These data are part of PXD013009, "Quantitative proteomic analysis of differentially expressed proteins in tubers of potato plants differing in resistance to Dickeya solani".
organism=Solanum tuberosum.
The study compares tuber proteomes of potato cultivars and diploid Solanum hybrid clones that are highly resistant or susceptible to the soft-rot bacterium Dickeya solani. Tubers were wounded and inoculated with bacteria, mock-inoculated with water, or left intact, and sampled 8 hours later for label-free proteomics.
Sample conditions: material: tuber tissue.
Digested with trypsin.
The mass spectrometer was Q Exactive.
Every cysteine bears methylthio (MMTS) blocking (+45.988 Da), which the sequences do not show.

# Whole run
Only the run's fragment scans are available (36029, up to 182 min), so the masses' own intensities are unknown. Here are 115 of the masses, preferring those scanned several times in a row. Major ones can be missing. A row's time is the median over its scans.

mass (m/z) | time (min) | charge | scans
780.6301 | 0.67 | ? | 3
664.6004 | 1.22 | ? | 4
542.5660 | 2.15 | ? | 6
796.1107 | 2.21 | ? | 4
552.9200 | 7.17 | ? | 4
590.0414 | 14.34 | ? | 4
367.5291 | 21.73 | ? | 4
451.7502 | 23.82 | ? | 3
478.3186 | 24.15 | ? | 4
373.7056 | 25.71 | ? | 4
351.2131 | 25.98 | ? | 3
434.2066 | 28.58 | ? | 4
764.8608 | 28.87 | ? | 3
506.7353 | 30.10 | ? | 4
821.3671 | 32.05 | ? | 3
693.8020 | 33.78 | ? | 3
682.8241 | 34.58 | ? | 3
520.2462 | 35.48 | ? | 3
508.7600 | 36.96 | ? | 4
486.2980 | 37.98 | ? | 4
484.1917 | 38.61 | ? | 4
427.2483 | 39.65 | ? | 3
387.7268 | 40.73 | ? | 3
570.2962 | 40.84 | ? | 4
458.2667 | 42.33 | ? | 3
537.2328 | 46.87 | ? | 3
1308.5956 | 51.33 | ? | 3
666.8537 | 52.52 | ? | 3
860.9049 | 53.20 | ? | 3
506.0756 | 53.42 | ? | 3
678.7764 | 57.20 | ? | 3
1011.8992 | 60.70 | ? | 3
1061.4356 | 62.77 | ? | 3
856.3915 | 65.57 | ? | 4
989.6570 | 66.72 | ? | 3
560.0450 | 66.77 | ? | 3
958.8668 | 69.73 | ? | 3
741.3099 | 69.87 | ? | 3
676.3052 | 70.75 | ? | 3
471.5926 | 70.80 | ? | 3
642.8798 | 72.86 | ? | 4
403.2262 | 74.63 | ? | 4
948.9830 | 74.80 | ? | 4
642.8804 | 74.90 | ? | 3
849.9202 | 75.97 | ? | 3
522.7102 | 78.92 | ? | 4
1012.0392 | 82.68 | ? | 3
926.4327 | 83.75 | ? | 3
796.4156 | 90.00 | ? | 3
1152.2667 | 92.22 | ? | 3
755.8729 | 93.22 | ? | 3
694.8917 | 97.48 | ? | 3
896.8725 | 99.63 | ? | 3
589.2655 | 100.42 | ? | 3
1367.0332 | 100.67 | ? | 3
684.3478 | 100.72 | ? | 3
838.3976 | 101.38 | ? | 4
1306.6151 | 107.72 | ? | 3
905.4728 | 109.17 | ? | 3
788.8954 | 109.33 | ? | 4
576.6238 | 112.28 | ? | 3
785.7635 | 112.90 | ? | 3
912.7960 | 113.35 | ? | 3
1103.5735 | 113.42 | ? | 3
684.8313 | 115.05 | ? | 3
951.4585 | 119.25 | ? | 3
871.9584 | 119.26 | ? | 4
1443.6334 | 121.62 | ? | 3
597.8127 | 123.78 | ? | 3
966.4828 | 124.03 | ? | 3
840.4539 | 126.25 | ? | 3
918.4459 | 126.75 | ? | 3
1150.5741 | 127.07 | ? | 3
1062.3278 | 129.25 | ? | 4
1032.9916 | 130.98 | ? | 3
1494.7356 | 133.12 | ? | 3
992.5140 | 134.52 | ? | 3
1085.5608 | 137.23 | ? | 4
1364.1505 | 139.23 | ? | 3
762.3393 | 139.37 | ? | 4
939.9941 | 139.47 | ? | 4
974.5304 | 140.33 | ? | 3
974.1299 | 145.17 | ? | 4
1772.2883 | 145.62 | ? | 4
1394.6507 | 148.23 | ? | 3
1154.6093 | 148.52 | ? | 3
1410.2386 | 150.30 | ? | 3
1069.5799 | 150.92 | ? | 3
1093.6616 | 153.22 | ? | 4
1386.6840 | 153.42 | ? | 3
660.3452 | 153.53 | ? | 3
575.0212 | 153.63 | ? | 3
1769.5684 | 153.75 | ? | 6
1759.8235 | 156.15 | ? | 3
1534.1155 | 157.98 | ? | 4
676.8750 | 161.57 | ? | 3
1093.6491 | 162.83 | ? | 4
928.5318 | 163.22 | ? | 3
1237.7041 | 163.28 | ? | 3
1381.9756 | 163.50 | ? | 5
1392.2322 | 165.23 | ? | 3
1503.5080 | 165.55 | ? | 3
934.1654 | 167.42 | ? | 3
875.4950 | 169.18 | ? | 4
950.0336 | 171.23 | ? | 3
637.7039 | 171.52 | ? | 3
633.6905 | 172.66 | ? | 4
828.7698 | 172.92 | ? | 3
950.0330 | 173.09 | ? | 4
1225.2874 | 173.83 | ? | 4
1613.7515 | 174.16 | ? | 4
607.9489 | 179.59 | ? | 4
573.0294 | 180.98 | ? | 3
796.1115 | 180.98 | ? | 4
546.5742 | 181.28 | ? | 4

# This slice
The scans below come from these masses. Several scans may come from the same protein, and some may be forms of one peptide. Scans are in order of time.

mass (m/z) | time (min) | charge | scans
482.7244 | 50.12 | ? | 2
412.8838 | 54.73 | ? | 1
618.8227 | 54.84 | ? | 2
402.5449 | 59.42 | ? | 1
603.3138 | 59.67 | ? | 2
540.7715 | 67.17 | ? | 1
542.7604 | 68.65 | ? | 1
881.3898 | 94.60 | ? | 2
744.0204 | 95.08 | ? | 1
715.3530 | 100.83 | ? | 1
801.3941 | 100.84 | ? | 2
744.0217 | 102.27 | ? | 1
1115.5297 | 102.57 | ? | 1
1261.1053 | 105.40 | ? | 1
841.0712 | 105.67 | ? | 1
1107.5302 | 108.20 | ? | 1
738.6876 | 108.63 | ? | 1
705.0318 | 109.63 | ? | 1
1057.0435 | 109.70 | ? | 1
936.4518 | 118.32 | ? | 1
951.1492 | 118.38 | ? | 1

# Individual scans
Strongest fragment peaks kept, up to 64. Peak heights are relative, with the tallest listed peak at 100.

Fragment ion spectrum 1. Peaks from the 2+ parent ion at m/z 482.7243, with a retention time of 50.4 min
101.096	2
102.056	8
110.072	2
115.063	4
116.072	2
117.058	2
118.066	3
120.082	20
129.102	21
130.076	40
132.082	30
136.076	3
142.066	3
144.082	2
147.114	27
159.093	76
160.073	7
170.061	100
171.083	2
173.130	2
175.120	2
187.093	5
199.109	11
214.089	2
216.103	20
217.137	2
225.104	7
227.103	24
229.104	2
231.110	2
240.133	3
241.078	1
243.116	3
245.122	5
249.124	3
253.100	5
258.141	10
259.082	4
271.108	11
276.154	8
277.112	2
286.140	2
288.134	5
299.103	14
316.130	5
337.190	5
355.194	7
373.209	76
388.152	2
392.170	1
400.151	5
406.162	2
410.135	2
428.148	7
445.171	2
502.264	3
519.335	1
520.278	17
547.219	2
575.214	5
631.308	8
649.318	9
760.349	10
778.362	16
Peak identities:
m/z 102.056: imm(E)
m/z 120.082: imm(F)
m/z 129.102: y1-H2O
m/z 147.114: y1
m/z 159.093: imm(W)
m/z 199.109: int(PE-CO)
m/z 227.103: int(PE)
m/z 258.141: y2-H2O
m/z 276.154: y2
m/z 288.134: a2
m/z 316.130: b2
m/z 355.194: y3-H2O
m/z 373.209: y3
m/z 388.152: int(EEF-H2O)
m/z 406.162: int(EEF)
m/z 445.171: b3
m/z 502.264: y4-H2O
m/z 520.278: y4
m/z 631.308: y5-H2O
m/z 649.318: y5
m/z 760.349: y6-H2O
m/z 778.362: y6
Match: WEEFPEK
Est. probability: 0.99
Competing matches: nothing close
Source protein: Alpha-1,4 glucan phosphorylase L-1 isozyme, chloroplastic/amyloplastic (P04045)

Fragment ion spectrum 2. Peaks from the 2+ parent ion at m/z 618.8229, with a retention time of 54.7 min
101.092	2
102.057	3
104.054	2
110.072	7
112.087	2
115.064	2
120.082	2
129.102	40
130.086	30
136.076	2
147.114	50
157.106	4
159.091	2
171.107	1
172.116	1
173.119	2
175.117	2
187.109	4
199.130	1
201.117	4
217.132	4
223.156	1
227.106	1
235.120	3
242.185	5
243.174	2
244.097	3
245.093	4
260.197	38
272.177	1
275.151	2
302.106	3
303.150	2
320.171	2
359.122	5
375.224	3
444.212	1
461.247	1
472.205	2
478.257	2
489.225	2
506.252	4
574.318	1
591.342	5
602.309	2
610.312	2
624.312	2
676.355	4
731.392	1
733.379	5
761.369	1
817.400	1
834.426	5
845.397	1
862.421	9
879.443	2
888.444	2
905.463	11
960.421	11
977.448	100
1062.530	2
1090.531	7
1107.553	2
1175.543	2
Peak identities:
m/z 102.057: imm(E)
m/z 112.087: imm(R-NH3)
m/z 129.102: y1-H2O
m/z 130.086: y1-NH3
m/z 136.076: imm(Y)
m/z 147.114: y1
m/z 159.091: imm(W)
m/z 242.185: y2-H2O
m/z 260.197: y2
m/z 320.171: b2
m/z 359.122: int(GGED)
m/z 375.224: y3
m/z 478.257: a3
m/z 489.225: b8(2+)
m/z 506.252: b3
m/z 602.309: b4-NH3
m/z 610.312: prec-NH3(2+)
m/z 676.355: b5
m/z 731.392: y7
m/z 733.379: b6
m/z 834.426: a7
m/z 845.397: b7-NH3
m/z 862.421: b7
m/z 960.421: b8-NH3
m/z 977.448: b8
m/z 1062.530: y9-H2O
m/z 1090.531: b9
Match: RYWIGGEDIK
Est. probability: 0.99
Competing matches: nothing close
Source protein: Alpha-1,4 glucan phosphorylase L-1 isozyme, chloroplastic/amyloplastic (P04045)

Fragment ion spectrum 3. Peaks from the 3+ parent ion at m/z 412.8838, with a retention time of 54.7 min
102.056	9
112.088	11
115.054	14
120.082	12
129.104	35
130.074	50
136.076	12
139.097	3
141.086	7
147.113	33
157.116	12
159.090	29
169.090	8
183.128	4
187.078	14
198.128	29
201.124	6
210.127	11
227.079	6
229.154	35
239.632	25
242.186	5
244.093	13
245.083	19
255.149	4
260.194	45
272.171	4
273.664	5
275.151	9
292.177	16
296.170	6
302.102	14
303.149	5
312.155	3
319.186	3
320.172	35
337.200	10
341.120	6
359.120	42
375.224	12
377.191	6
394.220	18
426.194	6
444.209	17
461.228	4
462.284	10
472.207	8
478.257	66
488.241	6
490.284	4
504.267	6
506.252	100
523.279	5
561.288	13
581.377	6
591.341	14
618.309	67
The same neutral mass as scan 2, in a different charge state and at about the same time. The peaks in common include scan 2's b2, b3, y1, y2 and y3.
Peak identities:
m/z 102.056: imm(E)
m/z 112.088: imm(R-NH3)
m/z 129.104: y1-H2O
m/z 136.076: imm(Y)
m/z 147.113: y1
m/z 159.090: imm(W)
m/z 242.186: y2-H2O
m/z 244.093: int(GGE)
m/z 260.194: y2
m/z 292.177: a2
m/z 303.149: b2-NH3
m/z 320.172: b2
m/z 359.120: int(GGED)
m/z 375.224: y3
m/z 478.257: a3
m/z 488.241: b3-H2O
m/z 504.267: y4
m/z 506.252: b3
m/z 561.288: y5
m/z 618.309: y6
Match: RYWIGGEDIK
Est. probability: 0.99
Competing matches: nothing close
Source protein: Alpha-1,4 glucan phosphorylase L-1 isozyme, chloroplastic/amyloplastic (P04045)

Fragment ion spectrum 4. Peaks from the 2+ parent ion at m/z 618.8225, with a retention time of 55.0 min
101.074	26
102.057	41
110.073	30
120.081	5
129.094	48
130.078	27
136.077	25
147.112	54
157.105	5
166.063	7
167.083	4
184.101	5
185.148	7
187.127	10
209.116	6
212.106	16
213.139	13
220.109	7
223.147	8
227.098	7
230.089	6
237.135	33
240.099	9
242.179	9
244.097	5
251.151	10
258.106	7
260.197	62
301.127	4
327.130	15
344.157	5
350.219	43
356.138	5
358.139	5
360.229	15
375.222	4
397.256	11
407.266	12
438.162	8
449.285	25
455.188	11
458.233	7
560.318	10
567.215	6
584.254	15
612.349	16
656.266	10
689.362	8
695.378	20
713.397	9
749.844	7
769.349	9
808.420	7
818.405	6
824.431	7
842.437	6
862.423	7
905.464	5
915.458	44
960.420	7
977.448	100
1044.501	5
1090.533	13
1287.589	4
Same precursor as scan 2 and at about the same time. Shared peaks include scan 2's b7, b8, b9, y1, y2 and y3.
Peak identities:
m/z 136.077: imm(Y)
m/z 147.112: y1
m/z 260.197: y2
m/z 375.222: y3
m/z 862.423: b7
m/z 960.420: b8-NH3
m/z 977.448: b8
m/z 1090.533: b9
Match: RYWIGGEDIK
Est. probability: 0.90
Competing matches: nothing close
Source protein: Alpha-1,4 glucan phosphorylase L-1 isozyme, chloroplastic/amyloplastic (P04045)

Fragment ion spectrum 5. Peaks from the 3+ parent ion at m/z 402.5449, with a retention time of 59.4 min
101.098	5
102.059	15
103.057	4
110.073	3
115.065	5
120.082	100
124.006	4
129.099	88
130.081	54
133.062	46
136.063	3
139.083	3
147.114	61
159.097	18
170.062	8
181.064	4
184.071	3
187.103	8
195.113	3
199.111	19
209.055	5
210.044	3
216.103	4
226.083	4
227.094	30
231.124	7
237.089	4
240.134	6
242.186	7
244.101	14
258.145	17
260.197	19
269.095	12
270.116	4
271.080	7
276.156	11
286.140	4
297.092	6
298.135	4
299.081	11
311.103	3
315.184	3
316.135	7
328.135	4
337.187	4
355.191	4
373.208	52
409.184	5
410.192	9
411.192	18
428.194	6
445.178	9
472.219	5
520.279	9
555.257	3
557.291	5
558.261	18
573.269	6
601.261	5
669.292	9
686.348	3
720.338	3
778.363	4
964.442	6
Against scan 1, this peptide measures about 241.18 Da heavier. Recurring here: scan 1's y1, y2, y3, y4 and y6. Shifted by that mass: scan 1's b3 to 686.348 (b5 here).
Peak identities:
m/z 120.082: imm(F)
m/z 147.114: y1
m/z 242.186: b2
m/z 258.145: y2-H2O
m/z 276.156: y2
m/z 373.208: y3
m/z 520.279: y4
m/z 573.269: int(KWEE)
m/z 686.348: b5
m/z 778.363: y6
m/z 964.442: y7
Match: IKWEEFPEK
Est. probability: 0.99
Competing matches: nothing close
Source protein: Alpha-1,4 glucan phosphorylase L-1 isozyme, chloroplastic/amyloplastic (P04045)

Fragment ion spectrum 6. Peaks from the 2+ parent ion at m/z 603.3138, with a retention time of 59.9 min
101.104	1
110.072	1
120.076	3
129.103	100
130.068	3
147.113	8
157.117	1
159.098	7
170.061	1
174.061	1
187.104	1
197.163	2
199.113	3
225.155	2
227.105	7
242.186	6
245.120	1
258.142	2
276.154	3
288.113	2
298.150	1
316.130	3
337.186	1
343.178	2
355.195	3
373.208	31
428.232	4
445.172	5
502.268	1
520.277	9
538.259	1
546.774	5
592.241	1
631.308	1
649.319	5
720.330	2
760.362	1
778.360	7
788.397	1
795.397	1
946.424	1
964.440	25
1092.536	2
The same neutral mass as scan 5, in a different charge state. Recurring here: that scan's b2, y1, y2, y3, y4, y6 and y7.
Peak identities:
m/z 129.103: y1-H2O
m/z 147.113: y1
m/z 242.186: b2
m/z 258.142: y2-H2O
m/z 276.154: y2
m/z 316.130: int(WE)
m/z 355.195: y3-H2O
m/z 373.208: y3
m/z 445.172: int(WEE)
m/z 502.268: y4-H2O
m/z 520.277: y4
m/z 538.259: y8-NH3(2+)
m/z 546.774: y8(2+)
m/z 592.241: int(WEEF)
m/z 631.308: y5-H2O
m/z 649.319: y5
m/z 778.360: y6
m/z 946.424: y7-H2O
m/z 964.440: y7
m/z 1092.536: y8
Match: IKWEEFPEK
Est. probability: 0.99
Competing matches: nothing close
Source protein: Alpha-1,4 glucan phosphorylase L-1 isozyme, chloroplastic/amyloplastic (P04045)

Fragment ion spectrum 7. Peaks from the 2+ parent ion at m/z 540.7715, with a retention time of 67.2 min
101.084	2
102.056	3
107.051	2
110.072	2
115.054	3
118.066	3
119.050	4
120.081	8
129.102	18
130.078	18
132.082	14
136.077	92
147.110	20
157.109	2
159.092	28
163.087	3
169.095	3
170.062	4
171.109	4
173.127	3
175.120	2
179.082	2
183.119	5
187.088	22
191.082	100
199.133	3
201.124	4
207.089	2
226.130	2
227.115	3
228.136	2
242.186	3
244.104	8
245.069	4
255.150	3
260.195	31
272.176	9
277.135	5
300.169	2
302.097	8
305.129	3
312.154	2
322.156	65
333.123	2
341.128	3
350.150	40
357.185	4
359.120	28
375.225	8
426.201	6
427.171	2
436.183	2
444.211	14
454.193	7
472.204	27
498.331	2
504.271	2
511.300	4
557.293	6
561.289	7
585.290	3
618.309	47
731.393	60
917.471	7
Compared with scan 3, this peptide measures about 156.10 Da lighter. Shared peaks include scan 3's y2, y3, y4, y5 and y6. Moved by the same mass: scan 3's b3 to 350.150 (b2 here).
Peak identities:
m/z 102.056: imm(E)
m/z 129.102: y1-H2O
m/z 136.077: imm(Y)
m/z 159.092: imm(W)
m/z 228.136: int(IGG)
m/z 242.186: y2-H2O
m/z 260.195: y2
m/z 272.176: int(WI-CO)
m/z 300.169: int(WI)
m/z 302.097: int(GED)
m/z 322.156: a2
m/z 350.150: b2
m/z 359.120: int(GGED)
m/z 375.225: y3
m/z 504.271: y4
m/z 561.289: y5
m/z 618.309: y6
m/z 731.393: y7
m/z 917.471: y8
Match: YWIGGEDIK
Est. probability: 0.99
Competing matches: nothing close
Source protein: Alpha-1,4 glucan phosphorylase L-1 isozyme, chloroplastic/amyloplastic (P04045)

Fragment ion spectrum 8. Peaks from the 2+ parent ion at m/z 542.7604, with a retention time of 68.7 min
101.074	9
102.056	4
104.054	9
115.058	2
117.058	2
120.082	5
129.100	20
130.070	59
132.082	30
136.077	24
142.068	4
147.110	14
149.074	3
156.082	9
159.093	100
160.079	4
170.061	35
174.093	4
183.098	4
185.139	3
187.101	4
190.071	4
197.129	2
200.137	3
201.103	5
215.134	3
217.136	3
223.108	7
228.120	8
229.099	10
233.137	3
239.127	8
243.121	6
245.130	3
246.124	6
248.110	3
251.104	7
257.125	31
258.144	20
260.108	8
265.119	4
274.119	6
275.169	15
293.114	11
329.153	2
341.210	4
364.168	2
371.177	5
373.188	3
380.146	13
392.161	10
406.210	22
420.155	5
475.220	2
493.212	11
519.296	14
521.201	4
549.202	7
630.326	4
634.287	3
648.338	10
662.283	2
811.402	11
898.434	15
Peak identities:
m/z 102.056: imm(E)
m/z 104.054: imm(M)
m/z 136.077: imm(Y)
m/z 159.093: imm(W)
m/z 246.124: a2
m/z 258.144: y2-NH3
m/z 274.119: b2
m/z 275.169: y2
m/z 373.188: int(LMQ)
m/z 380.146: int(SYE)
m/z 406.210: y3
m/z 519.296: y4
m/z 630.326: y5-H2O
m/z 648.338: y5
m/z 811.402: y6
m/z 898.434: y7
Match: WSYELMQK
Est. probability: 0.99
Competing matches: nothing close
Source protein: Alpha-1,4 glucan phosphorylase L-1 isozyme, chloroplastic/amyloplastic (P04045)

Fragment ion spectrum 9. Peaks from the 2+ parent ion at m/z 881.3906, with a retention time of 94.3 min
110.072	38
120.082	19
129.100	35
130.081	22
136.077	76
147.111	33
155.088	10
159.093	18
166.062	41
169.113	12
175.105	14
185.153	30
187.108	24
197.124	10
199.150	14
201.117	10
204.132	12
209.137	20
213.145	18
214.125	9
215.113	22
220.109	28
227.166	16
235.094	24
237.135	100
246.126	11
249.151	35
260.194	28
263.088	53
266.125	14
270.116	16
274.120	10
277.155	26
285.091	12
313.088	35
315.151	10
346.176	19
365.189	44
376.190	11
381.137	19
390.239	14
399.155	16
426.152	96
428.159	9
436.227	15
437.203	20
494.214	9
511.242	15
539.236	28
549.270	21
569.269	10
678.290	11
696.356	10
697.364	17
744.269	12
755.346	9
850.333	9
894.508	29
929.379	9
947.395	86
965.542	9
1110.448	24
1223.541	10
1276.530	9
Peak identities:
m/z 136.077: imm(Y)
m/z 147.111: y1
m/z 187.108: y2-NH3
m/z 204.132: y2
m/z 235.094: a2
m/z 263.088: b2
m/z 390.239: int(YIL)
m/z 426.152: b3
m/z 511.242: a4
m/z 539.236: b4
m/z 678.290: y6
m/z 850.333: y8
m/z 929.379: y9-H2O
m/z 947.395: y9
m/z 1110.448: y10
m/z 1223.541: y11
Match: ICYILYPGDESEEGK
Est. probability: 0.99
Competing matches: nothing close
Source protein: Alpha-1,4 glucan phosphorylase L-1 isozyme, chloroplastic/amyloplastic (P04045)

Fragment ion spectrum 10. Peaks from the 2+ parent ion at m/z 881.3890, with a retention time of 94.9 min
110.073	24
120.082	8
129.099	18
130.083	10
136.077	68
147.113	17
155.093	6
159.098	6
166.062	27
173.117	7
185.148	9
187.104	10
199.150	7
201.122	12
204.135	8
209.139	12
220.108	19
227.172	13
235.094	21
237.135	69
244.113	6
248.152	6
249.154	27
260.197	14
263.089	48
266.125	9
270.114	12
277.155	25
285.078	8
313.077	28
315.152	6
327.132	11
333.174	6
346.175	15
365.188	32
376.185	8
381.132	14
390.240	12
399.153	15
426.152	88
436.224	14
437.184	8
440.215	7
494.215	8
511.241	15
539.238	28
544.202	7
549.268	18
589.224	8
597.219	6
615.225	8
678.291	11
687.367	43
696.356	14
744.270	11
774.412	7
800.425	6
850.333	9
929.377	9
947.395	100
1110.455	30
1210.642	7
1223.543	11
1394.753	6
Same precursor as scan 9. Recurring here: that scan's b4, y1, y2, y6, y8, y9, y10 and y11.
Peak identities:
m/z 136.077: imm(Y)
m/z 147.113: y1
m/z 187.104: y2-NH3
m/z 204.135: y2
m/z 235.094: a2
m/z 263.089: b2
m/z 277.155: int(YI)
m/z 333.174: y3
m/z 390.240: int(YIL)
m/z 399.153: int(PGDE)
m/z 426.152: b3
m/z 511.241: a4
m/z 539.238: b4
m/z 615.225: int(PGDESE)
m/z 678.291: y6
m/z 850.333: y8
m/z 929.377: y9-H2O
m/z 947.395: y9
m/z 1110.455: y10
m/z 1223.543: y11
Match: ICYILYPGDESEEGK
Est. probability: 0.99
Competing matches: nothing close
Source protein: Alpha-1,4 glucan phosphorylase L-1 isozyme, chloroplastic/amyloplastic (P04045)

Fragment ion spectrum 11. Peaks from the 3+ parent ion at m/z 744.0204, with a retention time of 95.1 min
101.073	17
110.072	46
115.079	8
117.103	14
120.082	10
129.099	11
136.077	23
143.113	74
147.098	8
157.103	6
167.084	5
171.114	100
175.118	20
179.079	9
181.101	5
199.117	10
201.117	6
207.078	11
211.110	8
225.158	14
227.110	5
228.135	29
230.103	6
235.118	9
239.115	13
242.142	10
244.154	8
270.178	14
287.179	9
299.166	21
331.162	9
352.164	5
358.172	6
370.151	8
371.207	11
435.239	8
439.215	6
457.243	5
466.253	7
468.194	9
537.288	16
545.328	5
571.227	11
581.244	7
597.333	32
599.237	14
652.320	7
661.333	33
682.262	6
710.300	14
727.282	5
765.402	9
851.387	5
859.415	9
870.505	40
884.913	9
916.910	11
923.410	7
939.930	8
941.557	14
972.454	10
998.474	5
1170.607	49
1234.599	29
Peak identities:
m/z 110.072: imm(H)
m/z 171.114: b2
m/z 175.118: y1
m/z 270.178: b3
m/z 435.239: y3
m/z 597.333: y5-CH4SO
m/z 661.333: y5
m/z 851.387: y14(2+)
m/z 859.415: y7-CH4SO
m/z 884.913: y15-CH4SO(2+)
m/z 916.910: y15(2+)
m/z 923.410: y7
m/z 1170.607: y10-CH4SO
m/z 1234.599: y10
Match: VAVQMNDTHPTLCIPELM(ox)R
Est. probability: 0.99
Competing matches: nothing close
Source protein: Alpha-1,4 glucan phosphorylase L-1 isozyme, chloroplastic/amyloplastic (P04045)

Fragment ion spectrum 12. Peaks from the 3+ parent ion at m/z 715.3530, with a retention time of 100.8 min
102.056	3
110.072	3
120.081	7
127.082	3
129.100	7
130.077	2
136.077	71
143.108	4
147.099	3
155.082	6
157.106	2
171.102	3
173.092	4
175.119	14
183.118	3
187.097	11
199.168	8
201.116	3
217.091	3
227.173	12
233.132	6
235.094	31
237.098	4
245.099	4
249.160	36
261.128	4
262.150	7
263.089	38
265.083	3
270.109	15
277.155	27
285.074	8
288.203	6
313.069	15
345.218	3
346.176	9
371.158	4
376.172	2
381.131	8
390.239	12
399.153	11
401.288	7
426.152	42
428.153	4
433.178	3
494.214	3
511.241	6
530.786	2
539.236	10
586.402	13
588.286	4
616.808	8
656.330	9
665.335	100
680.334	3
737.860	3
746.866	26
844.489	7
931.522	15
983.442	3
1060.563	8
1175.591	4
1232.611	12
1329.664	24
Relative to scan 9, this peptide measures about 382.27 Da heavier. Recurring here: scan 9's b2, b3 and b4. Shifted by that mass: that scan's y2 to 586.402 (y5 here), y6 to 1060.563 (y9 here), y8 to 1232.611 (y11 here), y9 to 1329.664 (y12 here).
Peak identities:
m/z 102.056: imm(E)
m/z 136.077: imm(Y)
m/z 155.082: int(PG)
m/z 175.119: y1
m/z 235.094: a2
m/z 249.160: int(YI-CO)
m/z 263.089: b2
m/z 270.109: int(PGD)
m/z 277.155: int(YI)
m/z 285.074: int(CY-CO)
m/z 288.203: y2
m/z 313.069: int(CY)
m/z 390.239: int(YIL)
m/z 399.153: int(PGDE)
m/z 401.288: y3
m/z 426.152: b3
m/z 511.241: a4
m/z 530.786: y9(2+)
m/z 539.236: b4
m/z 586.402: y5
m/z 616.808: y11(2+)
m/z 656.330: y12-H2O(2+)
m/z 665.335: y12(2+)
m/z 737.860: y13-H2O(2+)
m/z 746.866: y13(2+)
m/z 844.489: y7
m/z 931.522: y8
m/z 1060.563: y9
m/z 1175.591: y10
m/z 1232.611: y11
m/z 1329.664: y12
Match: ICYILYPGDESEEGKILR
Est. probability: 0.99
Competing matches: nothing close
Source protein: Alpha-1,4 glucan phosphorylase L-1 isozyme, chloroplastic/amyloplastic (P04045)

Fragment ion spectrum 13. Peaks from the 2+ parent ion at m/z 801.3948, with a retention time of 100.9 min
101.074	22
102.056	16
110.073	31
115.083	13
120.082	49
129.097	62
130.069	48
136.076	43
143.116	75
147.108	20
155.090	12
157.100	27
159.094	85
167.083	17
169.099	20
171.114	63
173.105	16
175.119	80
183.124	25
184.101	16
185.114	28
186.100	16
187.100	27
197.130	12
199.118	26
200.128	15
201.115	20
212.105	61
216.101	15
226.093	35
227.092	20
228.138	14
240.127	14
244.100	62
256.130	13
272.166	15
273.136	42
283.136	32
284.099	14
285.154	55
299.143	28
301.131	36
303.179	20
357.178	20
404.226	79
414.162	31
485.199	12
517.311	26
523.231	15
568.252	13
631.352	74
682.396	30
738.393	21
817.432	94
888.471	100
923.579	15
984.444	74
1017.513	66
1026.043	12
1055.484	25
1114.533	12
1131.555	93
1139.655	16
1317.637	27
Peak identities:
m/z 102.056: imm(E)
m/z 143.116: a2
m/z 159.094: imm(W)
m/z 171.114: b2
m/z 175.119: y1
m/z 273.136: int(NW-CO)
m/z 285.154: b3
m/z 301.131: int(NW)
m/z 303.179: y2
m/z 404.226: y3
m/z 517.311: y4
m/z 568.252: b5-NH3
m/z 631.352: y5
m/z 817.432: y6
m/z 888.471: y7
m/z 1017.513: y8
m/z 1114.533: y9-NH3
m/z 1131.555: y9
m/z 1317.637: y10
Match: GLNWNEAWNITQR
Est. probability: 0.99
Competing matches: nothing close
Source protein: Alpha-1,4 glucan phosphorylase L-1 isozyme, chloroplastic/amyloplastic (P04045)

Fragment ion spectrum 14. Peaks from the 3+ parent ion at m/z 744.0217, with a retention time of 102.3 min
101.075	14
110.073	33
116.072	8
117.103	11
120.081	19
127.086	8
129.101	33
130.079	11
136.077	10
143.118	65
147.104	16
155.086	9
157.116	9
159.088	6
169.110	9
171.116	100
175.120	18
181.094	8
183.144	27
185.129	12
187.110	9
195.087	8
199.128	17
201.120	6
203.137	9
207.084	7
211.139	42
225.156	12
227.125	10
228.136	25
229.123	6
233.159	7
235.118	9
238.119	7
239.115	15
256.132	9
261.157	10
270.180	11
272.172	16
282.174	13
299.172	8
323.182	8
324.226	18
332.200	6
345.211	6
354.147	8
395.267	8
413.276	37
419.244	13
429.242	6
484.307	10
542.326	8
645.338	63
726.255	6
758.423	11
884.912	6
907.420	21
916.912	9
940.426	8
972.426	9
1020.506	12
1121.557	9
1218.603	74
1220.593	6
The same precursor as scan 11, but 7 min later. A modification may sit on another residue here, which would move the fragments between the two sites. Recurring here: that scan's b3, y1 and y15(2+).
Peak identities:
m/z 110.073: imm(H)
m/z 143.118: a2
m/z 175.120: y1
m/z 228.136: int(VQ)
m/z 235.118: int(HP)
m/z 239.115: int(TH)
m/z 270.180: b3
m/z 299.172: int(AVQ)
m/z 419.244: y3
m/z 645.338: y5
m/z 758.423: y6
m/z 884.912: y15-CH4SO(2+)
m/z 907.420: y7
m/z 916.912: y15(2+)
m/z 972.426: y16-NH3(2+)
m/z 1020.506: y8
m/z 1121.557: y9
m/z 1218.603: y10
Match: VAVQM(ox)NDTHPTLCIPELMR
Est. probability: 0.99
Competing matches: nothing close
Source protein: Alpha-1,4 glucan phosphorylase L-1 isozyme, chloroplastic/amyloplastic (P04045)

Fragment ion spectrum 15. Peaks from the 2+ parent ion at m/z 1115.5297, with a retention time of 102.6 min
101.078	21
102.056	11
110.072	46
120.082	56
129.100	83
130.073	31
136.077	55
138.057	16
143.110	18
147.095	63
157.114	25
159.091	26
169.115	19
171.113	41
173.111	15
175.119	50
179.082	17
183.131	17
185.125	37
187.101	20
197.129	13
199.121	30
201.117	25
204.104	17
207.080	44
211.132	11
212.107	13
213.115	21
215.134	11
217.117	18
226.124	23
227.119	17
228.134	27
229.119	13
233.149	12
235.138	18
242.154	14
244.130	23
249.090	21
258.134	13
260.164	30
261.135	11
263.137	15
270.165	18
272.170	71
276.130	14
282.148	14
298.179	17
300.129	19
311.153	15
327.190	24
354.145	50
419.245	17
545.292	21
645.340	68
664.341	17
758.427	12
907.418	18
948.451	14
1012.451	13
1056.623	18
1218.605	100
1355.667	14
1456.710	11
Same neutral mass as scan 14, in a different charge state and at about the same time. Shared peaks include that scan's y1, y3, y5, y6, y7 and y10.
Peak identities:
m/z 102.056: imm(E)
m/z 110.072: imm(H)
m/z 171.113: b2
m/z 175.119: y1
m/z 419.245: y3
m/z 645.340: y5
m/z 758.427: y6
m/z 907.418: y7
m/z 948.451: b9-CH4SO
m/z 1012.451: b9
m/z 1218.605: y10
m/z 1355.667: y11
m/z 1456.710: y12
Match: VAVQM(ox)NDTHPTLCIPELMR
Est. probability: 0.99
Competing matches: nothing close
Source protein: Alpha-1,4 glucan phosphorylase L-1 isozyme, chloroplastic/amyloplastic (P04045)

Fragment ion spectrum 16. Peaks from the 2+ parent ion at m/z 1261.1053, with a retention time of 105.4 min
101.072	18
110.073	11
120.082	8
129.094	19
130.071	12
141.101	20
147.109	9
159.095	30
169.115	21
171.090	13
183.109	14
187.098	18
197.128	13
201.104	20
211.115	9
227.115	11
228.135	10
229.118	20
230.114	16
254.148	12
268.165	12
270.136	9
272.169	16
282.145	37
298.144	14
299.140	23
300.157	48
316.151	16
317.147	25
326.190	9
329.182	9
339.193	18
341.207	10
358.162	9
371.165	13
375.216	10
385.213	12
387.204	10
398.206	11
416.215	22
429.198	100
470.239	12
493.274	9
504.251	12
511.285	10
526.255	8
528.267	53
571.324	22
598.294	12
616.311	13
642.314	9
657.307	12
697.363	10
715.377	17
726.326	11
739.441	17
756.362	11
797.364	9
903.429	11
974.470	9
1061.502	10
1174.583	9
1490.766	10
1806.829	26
Peak identities:
m/z 101.072: imm(Q)
m/z 110.073: imm(H)
m/z 120.082: imm(F)
m/z 387.204: b3
m/z 470.239: b4-H2O
m/z 598.294: b5-H2O
m/z 616.311: b5
m/z 642.314: y6
m/z 697.363: b6-H2O
m/z 715.377: b6
m/z 756.362: y7
m/z 903.429: y8
m/z 974.470: y9
m/z 1061.502: y10
m/z 1174.583: y11
m/z 1806.829: y17
Match: LWSTQVPSADFDLSAFNAGEHTK
Est. probability: 0.90
Competing matches: nothing close
Source protein: Alpha-1,4 glucan phosphorylase L-1 isozyme, chloroplastic/amyloplastic (P04045)

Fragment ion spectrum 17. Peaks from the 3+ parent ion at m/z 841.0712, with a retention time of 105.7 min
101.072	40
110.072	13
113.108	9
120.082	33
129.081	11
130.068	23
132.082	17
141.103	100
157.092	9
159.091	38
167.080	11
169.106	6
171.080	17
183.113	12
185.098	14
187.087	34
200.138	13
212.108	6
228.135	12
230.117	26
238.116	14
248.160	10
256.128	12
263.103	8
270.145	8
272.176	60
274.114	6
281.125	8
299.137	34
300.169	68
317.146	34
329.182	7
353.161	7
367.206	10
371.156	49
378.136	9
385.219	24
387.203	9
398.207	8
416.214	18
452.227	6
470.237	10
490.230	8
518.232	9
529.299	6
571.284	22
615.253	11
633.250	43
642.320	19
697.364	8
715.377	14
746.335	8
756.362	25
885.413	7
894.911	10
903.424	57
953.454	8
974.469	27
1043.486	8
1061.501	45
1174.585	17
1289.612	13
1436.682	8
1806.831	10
The same neutral mass as scan 16, in a different charge state and at about the same time. The peaks in common include that scan's b6, y6, y7, y8, y9, y10, y11 and y17.
Peak identities:
m/z 101.072: imm(Q)
m/z 110.072: imm(H)
m/z 120.082: imm(F)
m/z 159.091: imm(W)
m/z 200.138: int(QV-CO)
m/z 228.135: int(QV)
m/z 238.116: int(PSA-H2O)
m/z 248.160: y2
m/z 256.128: int(PSA)
m/z 263.103: int(DF)
m/z 272.176: a2
m/z 299.137: int(STQ-H2O)
m/z 300.169: b2
m/z 317.146: int(STQ)
m/z 329.182: int(TQV)
m/z 367.206: y3-H2O
m/z 371.156: int(PSAD)
m/z 385.219: y3
m/z 387.203: b3
m/z 416.214: int(STQV)
m/z 470.237: b4-H2O
m/z 571.284: y5
m/z 633.250: int(PSADFD)
m/z 642.320: y6
m/z 697.364: b6-H2O
m/z 715.377: b6
m/z 756.362: y7
m/z 885.413: y8-H2O
m/z 894.911: y17-H2O(2+)
m/z 903.424: y8
m/z 953.454: y18(2+)
m/z 974.469: y9
m/z 1043.486: y10-H2O
m/z 1061.501: y10
m/z 1174.585: y11
m/z 1289.612: y12
m/z 1436.682: y13
m/z 1806.831: y17
Match: LWSTQVPSADFDLSAFNAGEHTK
Est. probability: 0.99
Competing matches: nothing close
Source protein: Alpha-1,4 glucan phosphorylase L-1 isozyme, chloroplastic/amyloplastic (P04045)

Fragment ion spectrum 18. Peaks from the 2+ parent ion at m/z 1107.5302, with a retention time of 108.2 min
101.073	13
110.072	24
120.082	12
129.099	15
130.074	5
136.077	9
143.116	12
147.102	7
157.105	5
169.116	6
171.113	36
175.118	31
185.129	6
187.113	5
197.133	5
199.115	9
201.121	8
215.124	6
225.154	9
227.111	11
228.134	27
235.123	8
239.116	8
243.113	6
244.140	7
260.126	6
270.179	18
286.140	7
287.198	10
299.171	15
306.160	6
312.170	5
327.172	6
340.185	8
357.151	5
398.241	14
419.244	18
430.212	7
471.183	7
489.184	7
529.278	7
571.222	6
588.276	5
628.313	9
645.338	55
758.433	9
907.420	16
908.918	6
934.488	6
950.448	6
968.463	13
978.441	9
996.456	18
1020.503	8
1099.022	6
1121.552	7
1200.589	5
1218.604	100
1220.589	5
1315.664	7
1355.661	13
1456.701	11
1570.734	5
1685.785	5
Against scan 11, this peptide measures about 15.99 Da lighter. The peaks in common include that scan's b2, b3 and y1. Shifted by that mass, divided by the ion's charge: scan 11's y3 to 419.244, y5 to 645.338, y7 to 907.420, y10 to 1218.604, y15(2+) to 908.918.
Peak identities:
m/z 110.072: imm(H)
m/z 143.116: a2
m/z 171.113: b2
m/z 175.118: y1
m/z 228.134: int(VQ)
m/z 270.179: b3
m/z 299.171: int(AVQ)
m/z 306.160: y2
m/z 340.185: int(IPE)
m/z 398.241: b4
m/z 419.244: y3
m/z 430.212: int(AVQM)
m/z 489.184: int(CIPE)
m/z 529.278: b5
m/z 628.313: y5-NH3
m/z 645.338: y5
m/z 758.433: y6
m/z 907.420: y7
m/z 908.918: y15(2+)
m/z 968.463: a9
m/z 978.441: b9-H2O
m/z 996.456: b9
m/z 1020.503: y8
m/z 1099.022: prec-NH3(2+)
m/z 1121.552: y9
m/z 1200.589: y10-H2O
m/z 1218.604: y10
m/z 1355.661: y11
m/z 1456.701: y12
m/z 1685.785: y14
Match: VAVQMNDTHPTLCIPELMR
Est. probability: 0.99
Competing matches: nothing close
Source protein: Alpha-1,4 glucan phosphorylase L-1 isozyme, chloroplastic/amyloplastic (P04045)

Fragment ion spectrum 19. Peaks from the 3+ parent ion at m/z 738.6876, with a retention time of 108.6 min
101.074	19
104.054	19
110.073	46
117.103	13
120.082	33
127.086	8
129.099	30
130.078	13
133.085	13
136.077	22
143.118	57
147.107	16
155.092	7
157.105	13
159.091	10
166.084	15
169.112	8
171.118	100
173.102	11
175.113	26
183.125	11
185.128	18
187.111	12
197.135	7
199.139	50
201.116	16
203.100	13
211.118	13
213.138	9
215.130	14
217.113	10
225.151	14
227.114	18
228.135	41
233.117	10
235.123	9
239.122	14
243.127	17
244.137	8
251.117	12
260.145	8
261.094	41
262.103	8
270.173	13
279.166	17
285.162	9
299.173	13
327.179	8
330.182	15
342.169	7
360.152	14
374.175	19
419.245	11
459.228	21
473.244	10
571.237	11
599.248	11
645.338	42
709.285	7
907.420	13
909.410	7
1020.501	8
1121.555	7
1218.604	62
The same neutral mass as scan 18, in a different charge state and at about the same time. The peaks in common include scan 18's y3, y5, y7, y8, y9 and y10.
Peak identities:
m/z 104.054: imm(M)
m/z 110.073: imm(H)
m/z 143.118: a2
m/z 299.173: int(AVQ)
m/z 374.175: int(ELM)
m/z 419.245: y3
m/z 645.338: y5
m/z 907.420: y7
m/z 1020.501: y8
m/z 1121.555: y9
m/z 1218.604: y10
Match: VAVQMNDTHPTLCIPELMR
Est. probability: 0.90
Competing matches: nothing close
Source protein: Alpha-1,4 glucan phosphorylase L-1 isozyme, chloroplastic/amyloplastic (P04045)

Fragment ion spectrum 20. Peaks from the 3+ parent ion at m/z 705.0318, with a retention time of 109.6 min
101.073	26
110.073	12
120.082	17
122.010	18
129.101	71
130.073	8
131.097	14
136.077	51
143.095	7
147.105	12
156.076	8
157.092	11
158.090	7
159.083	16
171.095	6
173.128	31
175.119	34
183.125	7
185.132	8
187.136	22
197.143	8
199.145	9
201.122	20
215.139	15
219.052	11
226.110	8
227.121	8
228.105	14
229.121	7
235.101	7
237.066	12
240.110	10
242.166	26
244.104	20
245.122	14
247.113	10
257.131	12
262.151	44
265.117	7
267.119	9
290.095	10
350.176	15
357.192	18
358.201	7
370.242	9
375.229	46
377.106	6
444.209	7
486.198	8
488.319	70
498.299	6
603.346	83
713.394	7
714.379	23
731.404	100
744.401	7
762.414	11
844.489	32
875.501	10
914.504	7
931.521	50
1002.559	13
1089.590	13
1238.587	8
Peak identities:
m/z 136.077: imm(Y)
m/z 158.090: y1-NH3
m/z 173.128: int(SL-CO)
m/z 175.119: y1
m/z 201.122: int(SL)
m/z 215.139: int(TL)
m/z 245.122: y2-NH3
m/z 262.151: y2
m/z 265.117: int(YT)
m/z 370.242: b3
m/z 444.209: int(SLQD)
m/z 488.319: y4
m/z 498.299: b4
m/z 603.346: y5
m/z 713.394: y6-H2O
m/z 714.379: y6-NH3
m/z 731.404: y6
m/z 744.401: b6-H2O
m/z 762.414: b6
m/z 844.489: y7
m/z 875.501: b7
m/z 931.521: y8
m/z 1002.559: y9
m/z 1089.590: y10
m/z 1238.587: y11
Match: LKQQYTLCSASLQDIISR
Est. probability: 0.99
Competing matches: nothing close
Source protein: Alpha-1,4 glucan phosphorylase L-1 isozyme, chloroplastic/amyloplastic (P04045)

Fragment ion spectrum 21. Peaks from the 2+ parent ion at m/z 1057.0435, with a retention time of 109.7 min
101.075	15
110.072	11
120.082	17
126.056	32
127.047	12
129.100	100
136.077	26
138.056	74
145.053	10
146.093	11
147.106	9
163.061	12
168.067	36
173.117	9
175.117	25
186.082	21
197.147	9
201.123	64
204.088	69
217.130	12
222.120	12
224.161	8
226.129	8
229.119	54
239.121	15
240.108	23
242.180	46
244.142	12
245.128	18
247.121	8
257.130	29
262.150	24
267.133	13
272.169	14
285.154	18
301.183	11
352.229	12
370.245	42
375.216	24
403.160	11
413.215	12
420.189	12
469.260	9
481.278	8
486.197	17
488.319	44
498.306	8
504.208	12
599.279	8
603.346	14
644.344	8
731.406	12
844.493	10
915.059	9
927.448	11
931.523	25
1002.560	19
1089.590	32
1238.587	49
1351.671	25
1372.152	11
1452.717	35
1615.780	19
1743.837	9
The same neutral mass as scan 20, in a different charge state and at about the same time. The peaks in common include scan 20's y4, y5, y6, y7, y8, y9, y10 and y11.
Peak identities:
m/z 136.077: imm(Y)
m/z 175.117: y1
m/z 244.142: y2-H2O
m/z 245.128: y2-NH3
m/z 262.150: y2
m/z 370.245: b3
m/z 420.189: int(QQY)
m/z 481.278: b4-NH3
m/z 488.319: y4
m/z 498.306: b4
m/z 603.346: y5
m/z 644.344: b5-NH3
m/z 731.406: y6
m/z 844.493: y7
m/z 927.448: y16-H2O(2+)
m/z 931.523: y8
m/z 1002.560: y9
m/z 1089.590: y10
m/z 1238.587: y11
m/z 1351.671: y12
m/z 1452.717: y13
m/z 1615.780: y14
m/z 1743.837: y15
Match: LKQQYTLCSASLQDIISR
Est. probability: 0.99
Competing matches: nothing close
Source protein: Alpha-1,4 glucan phosphorylase L-1 isozyme, chloroplastic/amyloplastic (P04045)

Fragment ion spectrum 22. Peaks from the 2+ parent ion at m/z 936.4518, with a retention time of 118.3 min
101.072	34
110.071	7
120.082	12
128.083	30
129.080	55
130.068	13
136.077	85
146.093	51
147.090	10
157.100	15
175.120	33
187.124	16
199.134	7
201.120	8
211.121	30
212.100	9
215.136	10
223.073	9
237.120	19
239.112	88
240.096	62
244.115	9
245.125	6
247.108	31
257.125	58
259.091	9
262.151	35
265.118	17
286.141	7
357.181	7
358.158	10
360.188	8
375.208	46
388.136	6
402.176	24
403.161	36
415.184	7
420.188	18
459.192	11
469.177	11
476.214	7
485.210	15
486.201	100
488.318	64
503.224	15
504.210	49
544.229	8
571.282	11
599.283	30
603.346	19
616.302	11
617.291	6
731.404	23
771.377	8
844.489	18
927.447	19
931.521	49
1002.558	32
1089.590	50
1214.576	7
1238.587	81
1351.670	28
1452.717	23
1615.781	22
Relative to scan 21, this peptide measures about 241.18 Da lighter. The peaks in common include scan 21's y7, y8, y9, y10, y11, y12, y13 and y14. Moved by the same mass: that scan's b4 to 257.125 (b2 here).
Peak identities:
m/z 101.072: a1
m/z 136.077: imm(Y)
m/z 175.120: y1
m/z 239.112: b2-H2O
m/z 240.096: b2-NH3
m/z 245.125: y2-NH3
m/z 247.108: int(YT-H2O)
m/z 257.125: b2
m/z 262.151: y2
m/z 265.118: int(YT)
m/z 402.176: b3-H2O
m/z 403.161: b3-NH3
m/z 420.188: b3
m/z 488.318: y4
m/z 503.224: b4-H2O
m/z 504.210: b4-NH3
m/z 603.346: y5
m/z 617.291: b5-NH3
m/z 731.404: y6
m/z 844.489: y7
m/z 927.447: prec-H2O(2+)
m/z 931.521: y8
m/z 1002.558: y9
m/z 1089.590: y10
m/z 1238.587: y11
m/z 1351.670: y12
m/z 1452.717: y13
m/z 1615.781: y14
Match: QQYTLCSASLQDIISR
Est. probability: 0.99
Competing matches: nothing close
Source protein: Alpha-1,4 glucan phosphorylase L-1 isozyme, chloroplastic/amyloplastic (P04045)

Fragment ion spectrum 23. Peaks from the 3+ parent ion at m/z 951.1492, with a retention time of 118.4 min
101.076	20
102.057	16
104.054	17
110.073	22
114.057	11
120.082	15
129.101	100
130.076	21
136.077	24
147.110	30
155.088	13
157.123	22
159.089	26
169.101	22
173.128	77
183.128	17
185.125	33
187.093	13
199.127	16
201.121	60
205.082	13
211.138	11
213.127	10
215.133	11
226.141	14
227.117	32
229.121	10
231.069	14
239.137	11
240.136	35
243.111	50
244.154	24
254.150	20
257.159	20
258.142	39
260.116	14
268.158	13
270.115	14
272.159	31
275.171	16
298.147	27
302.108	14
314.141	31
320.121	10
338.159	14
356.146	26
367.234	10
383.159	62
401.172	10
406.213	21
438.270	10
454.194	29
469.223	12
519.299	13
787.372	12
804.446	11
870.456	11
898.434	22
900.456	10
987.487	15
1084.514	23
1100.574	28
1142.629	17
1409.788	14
Relative to scan 8, the neutral mass is about 1766.92 Da heavier. Recurring here: scan 8's y2, y3, y4 and y7.
Peak identities:
m/z 104.054: imm(M)
m/z 110.073: imm(H)
m/z 129.101: y1-H2O
m/z 136.077: imm(Y)
m/z 147.110: y1
m/z 159.089: imm(W)
m/z 173.128: a2
m/z 201.121: b2
m/z 254.150: b3-H2O
m/z 257.159: y2-H2O
m/z 258.142: y2-NH3
m/z 272.159: b3
m/z 275.171: y2
m/z 406.213: y3
m/z 519.299: y4
m/z 787.372: b7
m/z 898.434: y7
m/z 987.487: b9
m/z 1084.514: y8
m/z 1100.574: b10
Match: TVAYTNHTVLPEALEKWSYELMQK
Est. probability: 0.90
Competing matches: nothing close
Source protein: Alpha-1,4 glucan phosphorylase L-1 isozyme, chloroplastic/amyloplastic (P04045)

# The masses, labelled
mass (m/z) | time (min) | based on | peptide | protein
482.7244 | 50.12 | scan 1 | WEEFPEK | Alpha-1,4 glucan phosphorylase L-1 isozyme, chloroplastic/amyloplastic (P04045)
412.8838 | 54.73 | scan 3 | RYWIGGEDIK | Alpha-1,4 glucan phosphorylase L-1 isozyme, chloroplastic/amyloplastic (P04045)
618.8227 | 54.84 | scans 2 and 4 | RYWIGGEDIK | Alpha-1,4 glucan phosphorylase L-1 isozyme, chloroplastic/amyloplastic (P04045)
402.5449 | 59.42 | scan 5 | IKWEEFPEK | Alpha-1,4 glucan phosphorylase L-1 isozyme, chloroplastic/amyloplastic (P04045)
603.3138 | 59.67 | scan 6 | IKWEEFPEK | Alpha-1,4 glucan phosphorylase L-1 isozyme, chloroplastic/amyloplastic (P04045)
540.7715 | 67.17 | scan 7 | YWIGGEDIK | Alpha-1,4 glucan phosphorylase L-1 isozyme, chloroplastic/amyloplastic (P04045)
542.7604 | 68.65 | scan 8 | WSYELMQK | Alpha-1,4 glucan phosphorylase L-1 isozyme, chloroplastic/amyloplastic (P04045)
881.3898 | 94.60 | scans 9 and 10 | ICYILYPGDESEEGK | Alpha-1,4 glucan phosphorylase L-1 isozyme, chloroplastic/amyloplastic (P04045)
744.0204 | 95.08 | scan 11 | VAVQMNDTHPTLCIPELM(ox)R | Alpha-1,4 glucan phosphorylase L-1 isozyme, chloroplastic/amyloplastic (P04045)
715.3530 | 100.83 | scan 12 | ICYILYPGDESEEGKILR | Alpha-1,4 glucan phosphorylase L-1 isozyme, chloroplastic/amyloplastic (P04045)
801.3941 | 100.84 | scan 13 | GLNWNEAWNITQR | Alpha-1,4 glucan phosphorylase L-1 isozyme, chloroplastic/amyloplastic (P04045)
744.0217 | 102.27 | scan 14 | VAVQM(ox)NDTHPTLCIPELMR | Alpha-1,4 glucan phosphorylase L-1 isozyme, chloroplastic/amyloplastic (P04045)
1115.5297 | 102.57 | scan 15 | VAVQM(ox)NDTHPTLCIPELMR | Alpha-1,4 glucan phosphorylase L-1 isozyme, chloroplastic/amyloplastic (P04045)
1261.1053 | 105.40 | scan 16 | LWSTQVPSADFDLSAFNAGEHTK | Alpha-1,4 glucan phosphorylase L-1 isozyme, chloroplastic/amyloplastic (P04045)
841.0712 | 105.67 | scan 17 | LWSTQVPSADFDLSAFNAGEHTK | Alpha-1,4 glucan phosphorylase L-1 isozyme, chloroplastic/amyloplastic (P04045)
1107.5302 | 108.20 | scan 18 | VAVQMNDTHPTLCIPELMR | Alpha-1,4 glucan phosphorylase L-1 isozyme, chloroplastic/amyloplastic (P04045)
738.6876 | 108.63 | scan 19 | VAVQMNDTHPTLCIPELMR | Alpha-1,4 glucan phosphorylase L-1 isozyme, chloroplastic/amyloplastic (P04045)
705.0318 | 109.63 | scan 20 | LKQQYTLCSASLQDIISR | Alpha-1,4 glucan phosphorylase L-1 isozyme, chloroplastic/amyloplastic (P04045)
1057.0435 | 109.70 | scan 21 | LKQQYTLCSASLQDIISR | Alpha-1,4 glucan phosphorylase L-1 isozyme, chloroplastic/amyloplastic (P04045)
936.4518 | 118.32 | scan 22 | QQYTLCSASLQDIISR | Alpha-1,4 glucan phosphorylase L-1 isozyme, chloroplastic/amyloplastic (P04045)
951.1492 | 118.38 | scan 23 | TVAYTNHTVLPEALEKWSYELMQK | Alpha-1,4 glucan phosphorylase L-1 isozyme, chloroplastic/amyloplastic (P04045)

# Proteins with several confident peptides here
- Scans 1, 2, 3, 4, 5, 6, 7, 8, 9, 10, 11, 12, 13, 14, 15, 16, 17, 18, 19, 20, 21, 22 and 23: 13 peptides of Alpha-1,4 glucan phosphorylase L-1 isozyme, chloroplastic/amyloplastic (P04045). These scans cover residues 266-275, 296-318, 329-364, 373-400 and 407-443 of its 966 residues.